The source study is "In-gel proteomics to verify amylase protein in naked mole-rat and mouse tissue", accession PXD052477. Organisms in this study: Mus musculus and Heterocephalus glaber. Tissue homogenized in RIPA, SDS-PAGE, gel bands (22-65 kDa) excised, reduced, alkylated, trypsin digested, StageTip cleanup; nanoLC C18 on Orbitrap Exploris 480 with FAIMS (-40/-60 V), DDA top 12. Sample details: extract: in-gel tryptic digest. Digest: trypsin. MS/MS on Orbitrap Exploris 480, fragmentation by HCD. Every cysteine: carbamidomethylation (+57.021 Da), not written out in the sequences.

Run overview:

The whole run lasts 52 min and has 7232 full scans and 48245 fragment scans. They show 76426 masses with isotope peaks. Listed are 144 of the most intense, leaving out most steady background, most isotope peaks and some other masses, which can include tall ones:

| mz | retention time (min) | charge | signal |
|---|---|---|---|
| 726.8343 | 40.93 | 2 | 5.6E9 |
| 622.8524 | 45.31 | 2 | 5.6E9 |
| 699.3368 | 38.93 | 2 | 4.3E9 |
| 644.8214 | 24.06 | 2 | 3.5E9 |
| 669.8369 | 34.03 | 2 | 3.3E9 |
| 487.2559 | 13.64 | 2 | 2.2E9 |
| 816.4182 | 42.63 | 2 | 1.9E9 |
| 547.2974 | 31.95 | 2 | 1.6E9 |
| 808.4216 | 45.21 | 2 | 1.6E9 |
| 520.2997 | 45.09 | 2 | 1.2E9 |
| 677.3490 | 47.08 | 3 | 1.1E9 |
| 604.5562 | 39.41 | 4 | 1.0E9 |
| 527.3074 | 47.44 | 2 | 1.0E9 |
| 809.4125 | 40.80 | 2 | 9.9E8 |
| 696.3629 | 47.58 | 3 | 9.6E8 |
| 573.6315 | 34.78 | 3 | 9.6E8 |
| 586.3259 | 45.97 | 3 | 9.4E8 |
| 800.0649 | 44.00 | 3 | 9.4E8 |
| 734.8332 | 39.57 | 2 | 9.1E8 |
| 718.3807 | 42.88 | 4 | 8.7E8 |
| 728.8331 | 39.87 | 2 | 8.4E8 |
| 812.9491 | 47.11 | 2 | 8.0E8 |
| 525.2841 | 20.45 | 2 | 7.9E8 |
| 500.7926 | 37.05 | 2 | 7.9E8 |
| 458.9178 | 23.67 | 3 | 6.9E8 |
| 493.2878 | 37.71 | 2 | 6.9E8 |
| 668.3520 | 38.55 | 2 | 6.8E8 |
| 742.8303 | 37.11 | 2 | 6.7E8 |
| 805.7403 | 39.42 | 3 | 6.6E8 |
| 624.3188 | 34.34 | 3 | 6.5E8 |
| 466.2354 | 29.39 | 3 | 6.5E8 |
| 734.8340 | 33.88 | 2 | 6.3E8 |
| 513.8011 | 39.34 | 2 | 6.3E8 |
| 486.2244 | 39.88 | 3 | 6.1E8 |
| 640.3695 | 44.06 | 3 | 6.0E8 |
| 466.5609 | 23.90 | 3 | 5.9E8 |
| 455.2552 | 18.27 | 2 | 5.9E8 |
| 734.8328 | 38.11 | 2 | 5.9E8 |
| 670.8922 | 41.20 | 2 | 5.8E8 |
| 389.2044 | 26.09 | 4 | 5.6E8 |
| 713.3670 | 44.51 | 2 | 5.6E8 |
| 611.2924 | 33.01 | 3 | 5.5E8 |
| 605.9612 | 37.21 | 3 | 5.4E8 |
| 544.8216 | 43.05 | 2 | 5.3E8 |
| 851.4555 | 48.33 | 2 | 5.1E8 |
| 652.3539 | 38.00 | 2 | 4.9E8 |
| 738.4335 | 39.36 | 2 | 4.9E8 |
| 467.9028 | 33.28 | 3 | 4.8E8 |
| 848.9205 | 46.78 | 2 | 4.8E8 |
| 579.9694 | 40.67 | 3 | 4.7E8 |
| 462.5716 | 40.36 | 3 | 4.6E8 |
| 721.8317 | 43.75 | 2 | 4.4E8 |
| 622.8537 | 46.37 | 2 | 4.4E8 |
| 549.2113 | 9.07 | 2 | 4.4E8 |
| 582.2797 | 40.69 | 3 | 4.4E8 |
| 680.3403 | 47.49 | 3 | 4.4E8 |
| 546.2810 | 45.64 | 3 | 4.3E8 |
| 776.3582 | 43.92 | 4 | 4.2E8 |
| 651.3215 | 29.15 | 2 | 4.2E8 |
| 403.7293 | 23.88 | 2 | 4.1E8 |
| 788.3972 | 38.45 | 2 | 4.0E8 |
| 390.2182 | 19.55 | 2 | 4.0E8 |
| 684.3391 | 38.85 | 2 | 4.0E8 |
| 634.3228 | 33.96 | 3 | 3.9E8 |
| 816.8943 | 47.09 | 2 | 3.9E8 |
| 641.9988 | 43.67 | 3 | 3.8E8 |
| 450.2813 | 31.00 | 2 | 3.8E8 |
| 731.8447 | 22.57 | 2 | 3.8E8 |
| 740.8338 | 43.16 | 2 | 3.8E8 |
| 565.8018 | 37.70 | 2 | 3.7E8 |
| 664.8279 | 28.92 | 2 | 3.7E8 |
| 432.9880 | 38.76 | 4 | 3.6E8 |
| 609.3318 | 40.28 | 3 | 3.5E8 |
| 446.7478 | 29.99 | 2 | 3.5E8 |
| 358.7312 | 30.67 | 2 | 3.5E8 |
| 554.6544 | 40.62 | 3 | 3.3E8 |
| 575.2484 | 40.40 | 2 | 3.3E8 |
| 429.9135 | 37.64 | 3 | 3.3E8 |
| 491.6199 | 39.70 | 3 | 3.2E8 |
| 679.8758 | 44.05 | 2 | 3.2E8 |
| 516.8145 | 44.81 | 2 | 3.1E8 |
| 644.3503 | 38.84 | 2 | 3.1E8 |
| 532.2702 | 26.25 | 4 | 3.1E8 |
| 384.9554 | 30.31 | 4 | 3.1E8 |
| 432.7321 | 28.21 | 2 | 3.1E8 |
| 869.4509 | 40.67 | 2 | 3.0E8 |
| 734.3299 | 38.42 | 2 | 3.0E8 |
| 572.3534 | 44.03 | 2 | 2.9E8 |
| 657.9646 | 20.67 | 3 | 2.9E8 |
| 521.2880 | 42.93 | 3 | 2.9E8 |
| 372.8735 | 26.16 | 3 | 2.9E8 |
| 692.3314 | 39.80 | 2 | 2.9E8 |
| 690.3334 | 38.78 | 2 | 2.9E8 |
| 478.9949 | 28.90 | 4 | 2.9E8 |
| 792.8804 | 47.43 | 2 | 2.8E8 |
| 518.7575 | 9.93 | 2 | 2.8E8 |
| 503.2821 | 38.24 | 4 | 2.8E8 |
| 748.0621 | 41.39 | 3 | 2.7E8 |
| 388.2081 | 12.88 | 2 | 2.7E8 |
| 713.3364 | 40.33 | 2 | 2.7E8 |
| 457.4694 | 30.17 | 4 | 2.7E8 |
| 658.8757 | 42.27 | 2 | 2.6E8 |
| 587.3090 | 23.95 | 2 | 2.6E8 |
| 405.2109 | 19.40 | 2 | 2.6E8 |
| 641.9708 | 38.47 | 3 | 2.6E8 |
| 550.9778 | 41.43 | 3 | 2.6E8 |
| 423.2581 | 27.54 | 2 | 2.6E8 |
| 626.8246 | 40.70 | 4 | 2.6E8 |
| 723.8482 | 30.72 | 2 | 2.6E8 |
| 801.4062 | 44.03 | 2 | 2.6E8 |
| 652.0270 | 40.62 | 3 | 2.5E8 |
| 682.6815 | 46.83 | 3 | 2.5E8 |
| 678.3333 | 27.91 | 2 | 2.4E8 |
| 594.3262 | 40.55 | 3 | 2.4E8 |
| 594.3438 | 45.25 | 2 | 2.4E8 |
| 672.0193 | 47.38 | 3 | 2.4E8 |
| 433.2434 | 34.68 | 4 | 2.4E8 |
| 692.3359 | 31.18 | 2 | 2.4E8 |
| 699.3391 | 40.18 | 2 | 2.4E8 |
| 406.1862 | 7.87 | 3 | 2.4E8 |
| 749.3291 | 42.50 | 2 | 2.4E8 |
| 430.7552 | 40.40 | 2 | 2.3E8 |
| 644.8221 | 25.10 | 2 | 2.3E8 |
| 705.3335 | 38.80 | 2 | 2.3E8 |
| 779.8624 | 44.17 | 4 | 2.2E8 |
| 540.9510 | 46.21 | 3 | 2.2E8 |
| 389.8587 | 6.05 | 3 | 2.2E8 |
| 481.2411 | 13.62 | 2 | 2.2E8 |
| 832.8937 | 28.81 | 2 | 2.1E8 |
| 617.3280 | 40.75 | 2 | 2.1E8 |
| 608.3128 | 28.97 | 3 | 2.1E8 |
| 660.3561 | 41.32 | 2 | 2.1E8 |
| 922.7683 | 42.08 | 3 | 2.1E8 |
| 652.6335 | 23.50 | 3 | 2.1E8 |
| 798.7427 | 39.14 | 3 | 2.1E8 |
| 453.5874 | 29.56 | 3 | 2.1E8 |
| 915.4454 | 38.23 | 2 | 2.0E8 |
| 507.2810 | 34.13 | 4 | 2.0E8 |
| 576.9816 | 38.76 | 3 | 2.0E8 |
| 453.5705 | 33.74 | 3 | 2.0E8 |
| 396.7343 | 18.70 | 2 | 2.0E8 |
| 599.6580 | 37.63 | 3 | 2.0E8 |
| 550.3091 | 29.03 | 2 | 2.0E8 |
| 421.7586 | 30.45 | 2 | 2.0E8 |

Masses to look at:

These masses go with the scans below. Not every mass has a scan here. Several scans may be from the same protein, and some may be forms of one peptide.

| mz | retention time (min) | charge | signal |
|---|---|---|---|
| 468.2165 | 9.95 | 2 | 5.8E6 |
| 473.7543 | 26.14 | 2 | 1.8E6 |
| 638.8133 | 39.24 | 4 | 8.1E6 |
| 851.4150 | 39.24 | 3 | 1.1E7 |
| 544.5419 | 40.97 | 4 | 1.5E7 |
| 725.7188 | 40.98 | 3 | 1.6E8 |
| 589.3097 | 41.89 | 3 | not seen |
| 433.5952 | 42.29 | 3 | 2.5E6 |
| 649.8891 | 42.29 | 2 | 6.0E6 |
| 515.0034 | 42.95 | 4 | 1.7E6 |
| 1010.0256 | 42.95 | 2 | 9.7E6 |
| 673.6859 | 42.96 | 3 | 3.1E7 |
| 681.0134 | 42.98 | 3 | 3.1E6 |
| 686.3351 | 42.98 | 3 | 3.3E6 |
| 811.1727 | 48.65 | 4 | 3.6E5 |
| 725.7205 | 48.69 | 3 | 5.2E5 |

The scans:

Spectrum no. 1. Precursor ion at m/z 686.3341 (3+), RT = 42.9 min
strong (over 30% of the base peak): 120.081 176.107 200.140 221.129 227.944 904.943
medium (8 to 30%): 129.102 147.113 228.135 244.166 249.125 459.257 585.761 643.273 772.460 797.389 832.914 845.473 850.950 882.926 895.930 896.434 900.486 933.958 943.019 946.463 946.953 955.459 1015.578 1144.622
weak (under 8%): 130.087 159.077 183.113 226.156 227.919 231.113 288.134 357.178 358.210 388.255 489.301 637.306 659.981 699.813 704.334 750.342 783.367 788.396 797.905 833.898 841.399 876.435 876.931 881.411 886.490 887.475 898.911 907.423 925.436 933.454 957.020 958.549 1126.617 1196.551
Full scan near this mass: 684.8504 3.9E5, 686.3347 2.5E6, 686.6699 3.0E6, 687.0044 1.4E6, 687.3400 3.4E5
Possible sequences:
#1 FTGSAGIQVVGDDLTVTNPK, carrying a calcium ion in place of two protons (+37.947 Da) at an undetermined site	90%
Fragment ions: Imm-F (120.081); y1-H2O (129.102); y1-NH3 (130.087); y1 (147.113); internal TG (159.077); internal QV-CO (200.140); a2 (221.129); y2-H2O (226.156); internal QV (228.135); b2-H2O (231.113); y2 (244.166); b2 (249.125); b3-H2O (288.134); y3 (358.210); y4 (459.257); y7 (772.460); y15-H2O^2+ (788.396); y15^2+ (797.389); y16^2+ (832.914); y17^2+ (876.435); y17^2+ isotope (876.931); y8 (887.475); y18-H2O^2+ (895.930); y18-NH3^2+ (896.434); y18^2+ (904.943); y19-H2O^2+ (946.463); y19-NH3^2+ (946.953); y19^2+ (955.459); y11 (1196.551)

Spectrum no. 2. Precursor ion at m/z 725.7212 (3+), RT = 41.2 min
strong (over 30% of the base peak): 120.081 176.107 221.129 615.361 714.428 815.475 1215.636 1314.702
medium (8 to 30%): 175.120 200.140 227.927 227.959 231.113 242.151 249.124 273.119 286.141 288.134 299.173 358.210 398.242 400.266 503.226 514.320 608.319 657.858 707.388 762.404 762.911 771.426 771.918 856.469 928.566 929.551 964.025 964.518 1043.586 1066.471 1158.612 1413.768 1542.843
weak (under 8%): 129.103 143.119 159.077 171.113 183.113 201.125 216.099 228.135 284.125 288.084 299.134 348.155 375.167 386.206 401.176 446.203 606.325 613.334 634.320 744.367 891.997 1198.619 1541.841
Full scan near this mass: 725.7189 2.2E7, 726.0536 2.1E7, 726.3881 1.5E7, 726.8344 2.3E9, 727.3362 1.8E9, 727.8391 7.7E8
Against scan 1, the neutral mass is about 118.16 Da heavier. The peaks in common include that scan's b2. Shifted by that mass, divided by the ion's charge: that scan's y11 to 1314.702 (y12 here), y15^2+ to 856.469 (y16^2+ here), y16^2+ to 891.997 (y17^2+ here), y18^2+ to 964.025 (y19^2+ here).
Possible sequences:
#1 FTGSAGIQVVGDDLTVTNPKR	99%
Fragment ions: Imm-F (120.081); internal GI-CO (143.119); internal TG (159.077); internal GI (171.113); y1 (175.120); internal TV-H2O (183.113); internal QV-CO (200.140); internal TV (201.125); internal TN (216.099); a2 (221.129); internal QV (228.135); b2-H2O (231.113); internal IQ (242.151); b2 (249.124); internal GSAG (273.119); internal GDD (288.084); b3-H2O (288.134); y5-H2O^2+ (299.173); b4-H2O (375.167); internal GIQV (398.242); y3 (400.266); b5-H2O (446.203); b6-H2O (503.226); y4 (514.320); a7 (606.325); y11^2+ (608.319); y5 (615.361); b7 (634.320); y12^2+ (657.858); y13^2+ (707.388); y6 (714.428); b8-H2O (744.367); y14-H2O^2+ (762.404); y14-NH3^2+ (762.911); y14^2+ (771.426); y7 (815.475); y16^2+ (856.469); y17^2+ (891.997); y8 (928.566); y19^2+ (964.025); y9 (1043.586); y10 (1158.612); y11-NH3 (1198.619); y11 (1215.636); y12 (1314.702); y13 (1413.768); y14 (1541.841); y14 isotope (1542.843)

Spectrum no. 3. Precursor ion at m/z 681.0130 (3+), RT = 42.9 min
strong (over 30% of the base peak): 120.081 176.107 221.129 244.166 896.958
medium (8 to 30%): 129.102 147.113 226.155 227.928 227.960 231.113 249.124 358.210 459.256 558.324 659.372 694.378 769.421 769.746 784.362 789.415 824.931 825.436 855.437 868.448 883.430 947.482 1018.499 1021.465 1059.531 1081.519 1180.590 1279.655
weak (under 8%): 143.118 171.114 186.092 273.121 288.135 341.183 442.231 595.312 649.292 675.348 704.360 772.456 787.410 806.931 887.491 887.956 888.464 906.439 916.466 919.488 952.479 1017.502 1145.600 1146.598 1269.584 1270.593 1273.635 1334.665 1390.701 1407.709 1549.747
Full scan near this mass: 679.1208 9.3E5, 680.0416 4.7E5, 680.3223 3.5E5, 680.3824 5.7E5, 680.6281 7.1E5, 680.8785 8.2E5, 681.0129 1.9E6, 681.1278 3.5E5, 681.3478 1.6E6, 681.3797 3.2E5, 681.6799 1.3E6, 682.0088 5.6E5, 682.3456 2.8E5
Relative to scan 1, this peptide measures about 15.96 Da lighter. Recurring here: that scan's b2, y1, y2, y3, y4, y7 and y8. Shifted by that mass, divided by the ion's charge: that scan's y11 to 1180.590, y15^2+ to 789.415, y16^2+ to 824.931, y17^2+ to 868.448, y18^2+ to 896.958.
Possible sequences:
#1 FTGSAGIQVVGDDLTVTNPK and a sodium ion in place of a proton (+21.982 Da), position not fixed by the fragments	90%
Fragment ions: Imm-F (120.081); y1-H2O (129.102); internal GI-CO (143.118); y1 (147.113); internal GI (171.114); a2 (221.129); y2-H2O (226.155); b2-H2O (231.113); y2 (244.166); b2 (249.124); internal GSAG (273.121); b3-H2O (288.135); y3-NH3 (341.183); y3 (358.210); y4-NH3 (442.231); y4 (459.256); y5 (558.324); y6 (659.372); y13^2+ (704.360); y7 (772.456); y15^2+ (789.415); y16^2+ (824.931); y16^2+ isotope (825.436); y17^2+ (868.448); y8 (887.491); y18-H2O^2+ (887.956); y18-H2O^2+ isotope (888.464); y18^2+ (896.958); y19^2+ (947.482); y10 (1081.519); y11 (1180.590); b13 (1269.584); b13 isotope (1270.593); y12 (1279.655); y13-NH3 (1390.701); y13 (1407.709)

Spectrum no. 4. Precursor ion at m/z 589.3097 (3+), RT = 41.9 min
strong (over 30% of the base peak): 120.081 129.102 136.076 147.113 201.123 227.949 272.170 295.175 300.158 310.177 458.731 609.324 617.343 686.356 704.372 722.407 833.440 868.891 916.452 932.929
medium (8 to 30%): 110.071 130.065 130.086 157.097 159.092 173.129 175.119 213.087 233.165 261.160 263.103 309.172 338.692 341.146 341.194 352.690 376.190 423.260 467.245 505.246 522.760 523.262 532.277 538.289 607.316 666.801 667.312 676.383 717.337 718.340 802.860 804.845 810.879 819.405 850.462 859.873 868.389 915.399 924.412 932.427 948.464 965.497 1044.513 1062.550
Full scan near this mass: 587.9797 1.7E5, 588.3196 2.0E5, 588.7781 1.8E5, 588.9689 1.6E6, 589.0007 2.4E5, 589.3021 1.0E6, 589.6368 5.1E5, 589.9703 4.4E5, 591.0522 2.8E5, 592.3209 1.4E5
Possible sequences:
#1 PSRYISPDQLADLYK	99%
Fragment ions: y1-H2O (129.102); y1-NH3 (130.086); Imm-Y (136.076); y1 (147.113); a2 (157.097); internal IS-CO (173.129); internal IS (201.123); internal PD (213.087); internal LAD (300.158); b5^2+ (309.172); y2 (310.177); internal PDQ (341.146); b3 (341.194); b6^2+ (352.690); y3 (423.260); b8^2+ (458.731); b9^2+ (522.760); y9-NH3^2+ (523.262); y4 (538.289); y5 (609.324); b5 (617.343); a6 (676.383); b6-H2O (686.356); b6 (704.372); y6 (722.407); y7-NH3 (833.440); y7 (850.462); b8 (916.452); y8-NH3 (948.464); y8 (965.497); b9 (1044.513); y9 (1062.550)

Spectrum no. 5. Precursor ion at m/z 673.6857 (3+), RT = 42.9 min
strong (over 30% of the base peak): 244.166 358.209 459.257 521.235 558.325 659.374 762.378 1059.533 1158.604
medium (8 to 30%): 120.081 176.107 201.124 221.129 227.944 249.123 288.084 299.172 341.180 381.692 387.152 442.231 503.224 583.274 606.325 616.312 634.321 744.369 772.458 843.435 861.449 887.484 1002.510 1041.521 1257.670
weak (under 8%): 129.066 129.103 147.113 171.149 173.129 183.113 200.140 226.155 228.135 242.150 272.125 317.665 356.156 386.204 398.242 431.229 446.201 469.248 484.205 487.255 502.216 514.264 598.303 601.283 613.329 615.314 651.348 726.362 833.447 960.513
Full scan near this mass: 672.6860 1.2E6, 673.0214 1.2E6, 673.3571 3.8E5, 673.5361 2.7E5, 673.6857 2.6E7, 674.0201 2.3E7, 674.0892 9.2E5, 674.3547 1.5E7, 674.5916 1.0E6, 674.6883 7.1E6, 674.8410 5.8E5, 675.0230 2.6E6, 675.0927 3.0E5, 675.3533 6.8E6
Compared with scan 3, this peptide measures about 21.98 Da lighter. Shared peaks include that scan's y1, y2, y3, y4, y5, y6, y7 and y8. Shifted by that mass: that scan's y10 to 1059.533, y11 to 1158.604, y12 to 1257.670.
Possible sequences:
#1 FTGSAGIQVVGDDLTVTNPK	99%
Fragment ions: Imm-F (120.081); internal AG (129.066); y1-H2O (129.103); y1 (147.113); internal TV-CO (173.129); internal TV-H2O (183.113); internal QV-CO (200.140); internal TV (201.124); a2 (221.129); y2-H2O (226.155); internal QV (228.135); internal IQ (242.150); y2 (244.166); b2 (249.123); internal VGD (272.125); internal GDD (288.084); internal GIQ (299.172); y3-NH3 (341.180); y3 (358.209); internal VGDD (387.152); internal GIQV (398.242); y4-NH3 (442.231); b5-H2O (446.201); y4 (459.257); b6-H2O (503.224); b6 (521.235); y5 (558.325); a7 (606.325); b7-H2O (616.312); b7 (634.321); y6 (659.374); b8-H2O (744.369); b8 (762.378); y7 (772.458); a9 (833.447); b9-H2O (843.435); b9 (861.449); y8 (887.484); b10 (960.513); y9 (1002.510); y10-H2O (1041.521); y10 (1059.533); y11 (1158.604); y12 (1257.670)

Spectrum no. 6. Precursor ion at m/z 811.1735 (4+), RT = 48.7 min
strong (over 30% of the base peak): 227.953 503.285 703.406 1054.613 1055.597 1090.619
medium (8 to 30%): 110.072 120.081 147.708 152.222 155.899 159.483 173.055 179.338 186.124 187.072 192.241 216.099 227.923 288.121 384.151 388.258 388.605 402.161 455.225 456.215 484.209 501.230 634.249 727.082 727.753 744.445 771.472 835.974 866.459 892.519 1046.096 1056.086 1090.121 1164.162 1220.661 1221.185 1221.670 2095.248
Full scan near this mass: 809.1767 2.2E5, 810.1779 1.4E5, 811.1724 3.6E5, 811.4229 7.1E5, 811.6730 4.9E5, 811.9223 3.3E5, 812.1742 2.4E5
Possible sequences:
#1 DATNVGDEGGFAPNILENKEALELLKN(deam)AIGK	85%
Fragment ions: Imm-F (120.081); internal GD (173.055); y2-H2O (186.124); b2 (187.072); internal TN (216.099); b3 (288.121); b4-H2O (384.151); y4 (388.258); b4 (402.161); b5-NH3 (484.209); b5 (501.230); y5 (503.285); y19^3+ (703.406); y20^3+ (727.082); y15^2+ (835.974); y16^2+ (892.519); y19-NH3^2+ (1046.096); y19^2+ (1054.613); y20^2+ (1090.121); y20^2+ isotope (1090.619); y23^2+ (1220.661)

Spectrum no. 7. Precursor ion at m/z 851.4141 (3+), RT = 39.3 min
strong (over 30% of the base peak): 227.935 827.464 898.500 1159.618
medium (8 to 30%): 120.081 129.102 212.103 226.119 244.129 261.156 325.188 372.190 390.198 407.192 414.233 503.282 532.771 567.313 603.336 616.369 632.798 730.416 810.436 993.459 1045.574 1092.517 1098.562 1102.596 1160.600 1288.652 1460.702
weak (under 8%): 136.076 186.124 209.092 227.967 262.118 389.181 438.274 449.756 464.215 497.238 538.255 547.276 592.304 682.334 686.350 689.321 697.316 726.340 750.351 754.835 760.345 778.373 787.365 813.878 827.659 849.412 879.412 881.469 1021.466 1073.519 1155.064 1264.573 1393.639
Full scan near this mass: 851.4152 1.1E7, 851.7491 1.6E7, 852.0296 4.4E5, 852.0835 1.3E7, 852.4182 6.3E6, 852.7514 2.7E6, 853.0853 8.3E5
Possible sequences:
#1 DKYGKDATNVGDEGGFAPNILENK	99%
Fragment ions: Imm-F (120.081); y1-H2O (129.102); Imm-Y (136.076); internal GK (186.124); internal PN (212.103); b2-H2O (226.119); b2 (244.129); y2 (261.156); internal GGF (262.118); internal PNI (325.188); y3-H2O (372.190); b3-H2O (389.181); y3 (390.198); b3 (407.192); y7^2+ (414.233); internal PNIL (438.274); y8^2+ (449.756); b4 (464.215); b9^2+ (497.238); y4 (503.282); b10-NH3^2+ (538.255); internal PNILE (567.313); b5 (592.304); y5 (616.369); b12^2+ (632.798); b6-H2O (689.321); b13^2+ (697.316); y6 (730.416); b7 (778.373); y7-NH3 (810.436); y7 (827.464); b8 (879.412); y8-NH3 (881.469); y8 (898.500); b9 (993.459); y9 (1045.574); y21^2+ (1073.519); b10 (1092.517); y10 (1102.596); y22^2+ (1155.064); y11 (1159.618); b12 (1264.573); y12 (1288.652); b13 (1393.639); y14 (1460.702)

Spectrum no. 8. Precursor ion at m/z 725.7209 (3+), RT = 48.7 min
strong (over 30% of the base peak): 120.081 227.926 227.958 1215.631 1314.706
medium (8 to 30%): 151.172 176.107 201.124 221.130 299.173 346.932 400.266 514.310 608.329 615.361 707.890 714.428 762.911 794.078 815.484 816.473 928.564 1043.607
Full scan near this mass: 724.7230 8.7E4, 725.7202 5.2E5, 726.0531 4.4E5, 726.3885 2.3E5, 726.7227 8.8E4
Same precursor as scan 2, but 7 min later. Recurring here: that scan's y4, y5, y6, y7, y8, y11, y11^2+ and y12.
Possible sequences:
#1 FTGSAGIQVVGDDLTVTNPKR	90%
Fragment ions: Imm-F (120.081); internal TV (201.124); a2 (221.130); y5-H2O^2+ (299.173); y3 (400.266); y4 (514.310); y11^2+ (608.329); y5 (615.361); y6 (714.428); y14-NH3^2+ (762.911); y7 (815.484); y8 (928.564); y11 (1215.631); y12 (1314.706)

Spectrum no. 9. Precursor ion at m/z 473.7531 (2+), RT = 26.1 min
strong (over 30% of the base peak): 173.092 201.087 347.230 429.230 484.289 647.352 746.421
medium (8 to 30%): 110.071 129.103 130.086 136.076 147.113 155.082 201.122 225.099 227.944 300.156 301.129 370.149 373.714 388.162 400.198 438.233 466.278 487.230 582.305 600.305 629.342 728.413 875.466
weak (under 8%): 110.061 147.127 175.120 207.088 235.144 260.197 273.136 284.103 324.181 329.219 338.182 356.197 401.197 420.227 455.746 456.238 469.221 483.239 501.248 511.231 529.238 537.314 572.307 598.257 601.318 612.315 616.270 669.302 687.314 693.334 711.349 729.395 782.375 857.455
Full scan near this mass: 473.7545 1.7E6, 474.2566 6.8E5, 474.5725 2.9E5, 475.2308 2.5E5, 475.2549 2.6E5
Possible sequences:
#1 AEVYHSLK	99%
Fragment ions: Imm-H (110.071); y1-H2O (129.103); y1-NH3 (130.086); Imm-Y (136.076); y1 (147.113); a2 (173.092); b2 (201.087); internal SL (201.122); internal HS-H2O (207.088); internal HS (225.099); y2 (260.197); internal YH-CO (273.136); b3 (300.156); internal YH (301.129); y5^2+ (324.181); y3-H2O (329.219); internal HSL (338.182); y3 (347.230); internal YHS-H2O (370.149); y6^2+ (373.714); internal YHS (388.162); internal VYH (400.198); y7-H2O^2+ (429.230); y7^2+ (438.233); y4-H2O (466.278); y4 (484.289); internal VYHS (487.230); internal YHSL (501.248); internal EVYH (529.238); y5-H2O (629.342); y5 (647.352); b6-H2O (669.302); b6 (687.314); y6-H2O (728.413); y6-NH3 (729.395); y6 (746.421); y7-H2O (857.455); y7 (875.466)

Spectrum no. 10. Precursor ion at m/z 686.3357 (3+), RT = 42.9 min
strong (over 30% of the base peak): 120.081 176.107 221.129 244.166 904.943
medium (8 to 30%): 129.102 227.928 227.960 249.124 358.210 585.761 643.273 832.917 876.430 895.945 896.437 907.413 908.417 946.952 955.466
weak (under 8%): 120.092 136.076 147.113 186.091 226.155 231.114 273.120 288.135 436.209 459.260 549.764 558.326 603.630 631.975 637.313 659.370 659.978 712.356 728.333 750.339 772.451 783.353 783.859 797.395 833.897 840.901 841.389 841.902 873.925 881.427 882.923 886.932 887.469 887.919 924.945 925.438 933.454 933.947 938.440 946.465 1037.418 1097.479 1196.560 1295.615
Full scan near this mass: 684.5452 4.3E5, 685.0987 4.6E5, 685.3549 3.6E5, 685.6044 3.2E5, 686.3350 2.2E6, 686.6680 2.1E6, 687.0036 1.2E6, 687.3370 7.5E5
Same precursor as scan 1 and at about the same time. Shared peaks include scan 1's y4, y7, y11, y15^2+, y16^2+, y17^2+, y18^2+ and y19^2+.
Possible sequences:
#1 FTGSAGIQVVGDDLTVTNPK plus a calcium ion in place of two protons (+37.947 Da), site not determined	90%
Fragment ions: Imm-F (120.081); y1-H2O (129.102); y1 (147.113); a2 (221.129); y2-H2O (226.155); b2-H2O (231.114); y2 (244.166); b2 (249.124); internal GSAG (273.120); b3-H2O (288.135); y3 (358.210); y4 (459.260); y5 (558.326); y18^3+ (603.630); y19^3+ (637.313); y6 (659.370); y7 (772.451); y15^2+ (797.395); y16^2+ (832.917); y17^2+ (876.430); y18-H2O^2+ (895.945); y18-NH3^2+ (896.437); y18^2+ (904.943); y19-H2O^2+ (946.465); y19-NH3^2+ (946.952); y19^2+ (955.466); y10 (1097.479); y11 (1196.560); y12 (1295.615)

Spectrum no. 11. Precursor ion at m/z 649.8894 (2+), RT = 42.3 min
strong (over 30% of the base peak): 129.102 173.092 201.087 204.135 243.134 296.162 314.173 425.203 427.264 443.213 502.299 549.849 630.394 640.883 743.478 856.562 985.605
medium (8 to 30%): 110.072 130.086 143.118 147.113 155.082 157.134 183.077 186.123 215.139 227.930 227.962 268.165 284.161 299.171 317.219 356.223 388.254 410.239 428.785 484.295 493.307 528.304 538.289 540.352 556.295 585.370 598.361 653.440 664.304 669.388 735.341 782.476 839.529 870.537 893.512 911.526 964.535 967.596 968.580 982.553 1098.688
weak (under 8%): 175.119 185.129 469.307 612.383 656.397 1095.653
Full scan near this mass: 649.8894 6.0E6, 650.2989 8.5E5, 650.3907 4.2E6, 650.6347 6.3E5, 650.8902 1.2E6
Possible sequences:
#1 EALELLKNAIGK	99%
Fragment ions: y1-H2O (129.102); y1-NH3 (130.086); y1 (147.113); internal AL-CO (157.134); a2 (173.092); b2-H2O (183.077); internal AL (185.129); y2-H2O (186.123); b2 (201.087); y2 (204.135); internal LE-CO (215.139); internal LE (243.134); b3-H2O (296.162); internal NAI (299.171); b3 (314.173); y3 (317.219); y4 (388.254); b4-H2O (425.203); internal LKNA (427.264); y8^2+ (428.785); b4 (443.213); y9^2+ (493.307); y5 (502.299); a5 (528.304); b5-H2O (538.289); y10^2+ (549.849); b5 (556.295); y11^2+ (585.370); y6 (630.394); prec-H2O^2+ (640.883); b6 (669.388); y7 (743.478); y8-NH3 (839.529); y8 (856.562); b8-H2O (893.512); b8 (911.526); y9-H2O (967.596); y9-NH3 (968.580); b9 (982.553); y9 (985.605); b10 (1095.653); y10 (1098.688)

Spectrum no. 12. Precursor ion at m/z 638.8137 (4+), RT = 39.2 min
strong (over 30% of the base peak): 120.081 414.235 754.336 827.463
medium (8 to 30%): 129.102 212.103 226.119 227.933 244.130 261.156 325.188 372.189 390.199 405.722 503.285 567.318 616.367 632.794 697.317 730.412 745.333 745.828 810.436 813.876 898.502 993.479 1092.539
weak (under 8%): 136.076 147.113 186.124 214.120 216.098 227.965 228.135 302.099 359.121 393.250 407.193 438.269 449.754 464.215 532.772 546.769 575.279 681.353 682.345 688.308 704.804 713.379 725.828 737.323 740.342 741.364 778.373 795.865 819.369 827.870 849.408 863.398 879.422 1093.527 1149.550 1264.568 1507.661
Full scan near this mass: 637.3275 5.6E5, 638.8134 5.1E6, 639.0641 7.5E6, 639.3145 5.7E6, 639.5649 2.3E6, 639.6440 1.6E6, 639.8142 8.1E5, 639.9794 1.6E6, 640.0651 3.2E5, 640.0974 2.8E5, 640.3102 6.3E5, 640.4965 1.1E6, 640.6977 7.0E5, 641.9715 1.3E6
The same neutral mass as scan 7, in a different charge state and at about the same time. Shared peaks include that scan's y3, y4, y5, y6, y7, y7^2+, y8 and y8^2+.
Possible sequences:
#1 DKYGKDATNVGDEGGFAPNILENK	99%
Fragment ions: Imm-F (120.081); y1-H2O (129.102); Imm-Y (136.076); y1 (147.113); internal GK (186.124); internal PN (212.103); internal NV (214.120); internal TN (216.098); b2-H2O (226.119); internal NI (228.135); b2 (244.130); y2 (261.156); internal GDE (302.099); internal PNI (325.188); internal GDEG (359.121); y3-H2O (372.189); y3 (390.199); y7-NH3^2+ (405.722); b3 (407.193); y7^2+ (414.235); internal PNIL (438.269); y8^2+ (449.754); b4 (464.215); y4 (503.285); b10^2+ (546.769); internal PNILE (567.318); b11^2+ (575.279); y5 (616.367); b12^2+ (632.794); internal PNILEN (681.353); b13-H2O^2+ (688.308); b13^2+ (697.317); y6-NH3 (713.379); b14^2+ (725.828); y6 (730.412); b15-H2O^2+ (745.333); b15-NH3^2+ (745.828); b15^2+ (754.336); b7 (778.373); y7-NH3 (810.436); y7 (827.463); b16^2+ (827.870); b17^2+ (863.398); b8 (879.422); y8 (898.502); b10 (1092.539); b11 (1149.550); b12 (1264.568); b15 (1507.661)

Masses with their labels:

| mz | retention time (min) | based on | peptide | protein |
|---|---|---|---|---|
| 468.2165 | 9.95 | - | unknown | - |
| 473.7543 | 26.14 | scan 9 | AEVYHSLK | Eno1 |
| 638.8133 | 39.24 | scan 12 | DKYGKDATNVGDEGGFAPNILENK | Eno1 |
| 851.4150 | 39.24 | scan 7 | DKYGKDATNVGDEGGFAPNILENK | Eno1 |
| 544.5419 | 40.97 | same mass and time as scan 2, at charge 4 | FTGSAGIQVVGDDLTVTNPKR | Eno1 |
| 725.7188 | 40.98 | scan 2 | FTGSAGIQVVGDDLTVTNPKR | Eno1 |
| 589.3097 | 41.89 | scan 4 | PSRYISPDQLADLYK | Eno1 |
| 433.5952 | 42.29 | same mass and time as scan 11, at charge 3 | EALELLKNAIGK | Eno1 |
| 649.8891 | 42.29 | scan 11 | EALELLKNAIGK | Eno1 |
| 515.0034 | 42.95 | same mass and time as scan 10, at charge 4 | FTGSAGIQVVGDDLTVTNPK, carrying a calcium ion in place of two protons (+37.947 Da) at an undetermined site | Eno1 |
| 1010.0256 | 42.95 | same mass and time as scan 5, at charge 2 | FTGSAGIQVVGDDLTVTNPK | Eno1 |
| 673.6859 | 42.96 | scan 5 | FTGSAGIQVVGDDLTVTNPK | Eno1 |
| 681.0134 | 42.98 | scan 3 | FTGSAGIQVVGDDLTVTNPK plus a sodium ion in place of a proton (+21.982 Da), site not determined | Eno1 |
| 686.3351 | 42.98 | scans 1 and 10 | FTGSAGIQVVGDDLTVTNPK + a calcium ion in place of two protons (+37.947 Da) (site open) | Eno1 |
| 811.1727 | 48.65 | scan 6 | DATNVGDEGGFAPNILENKEALELLKN(deam)AIGK | Eno1 |
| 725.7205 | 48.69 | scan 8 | FTGSAGIQVVGDDLTVTNPKR | Eno1 |

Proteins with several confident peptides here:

- Scans 1, 2, 3, 4, 5, 6, 7, 8, 9, 10, 11 and 12: 7 peptides of phosphopyruvate hydratase (Eno1, G5C546, Heterocephalus glaber). These scans cover residues 186-193, 198-233, 267-281 and 307-327 of its 434 residues.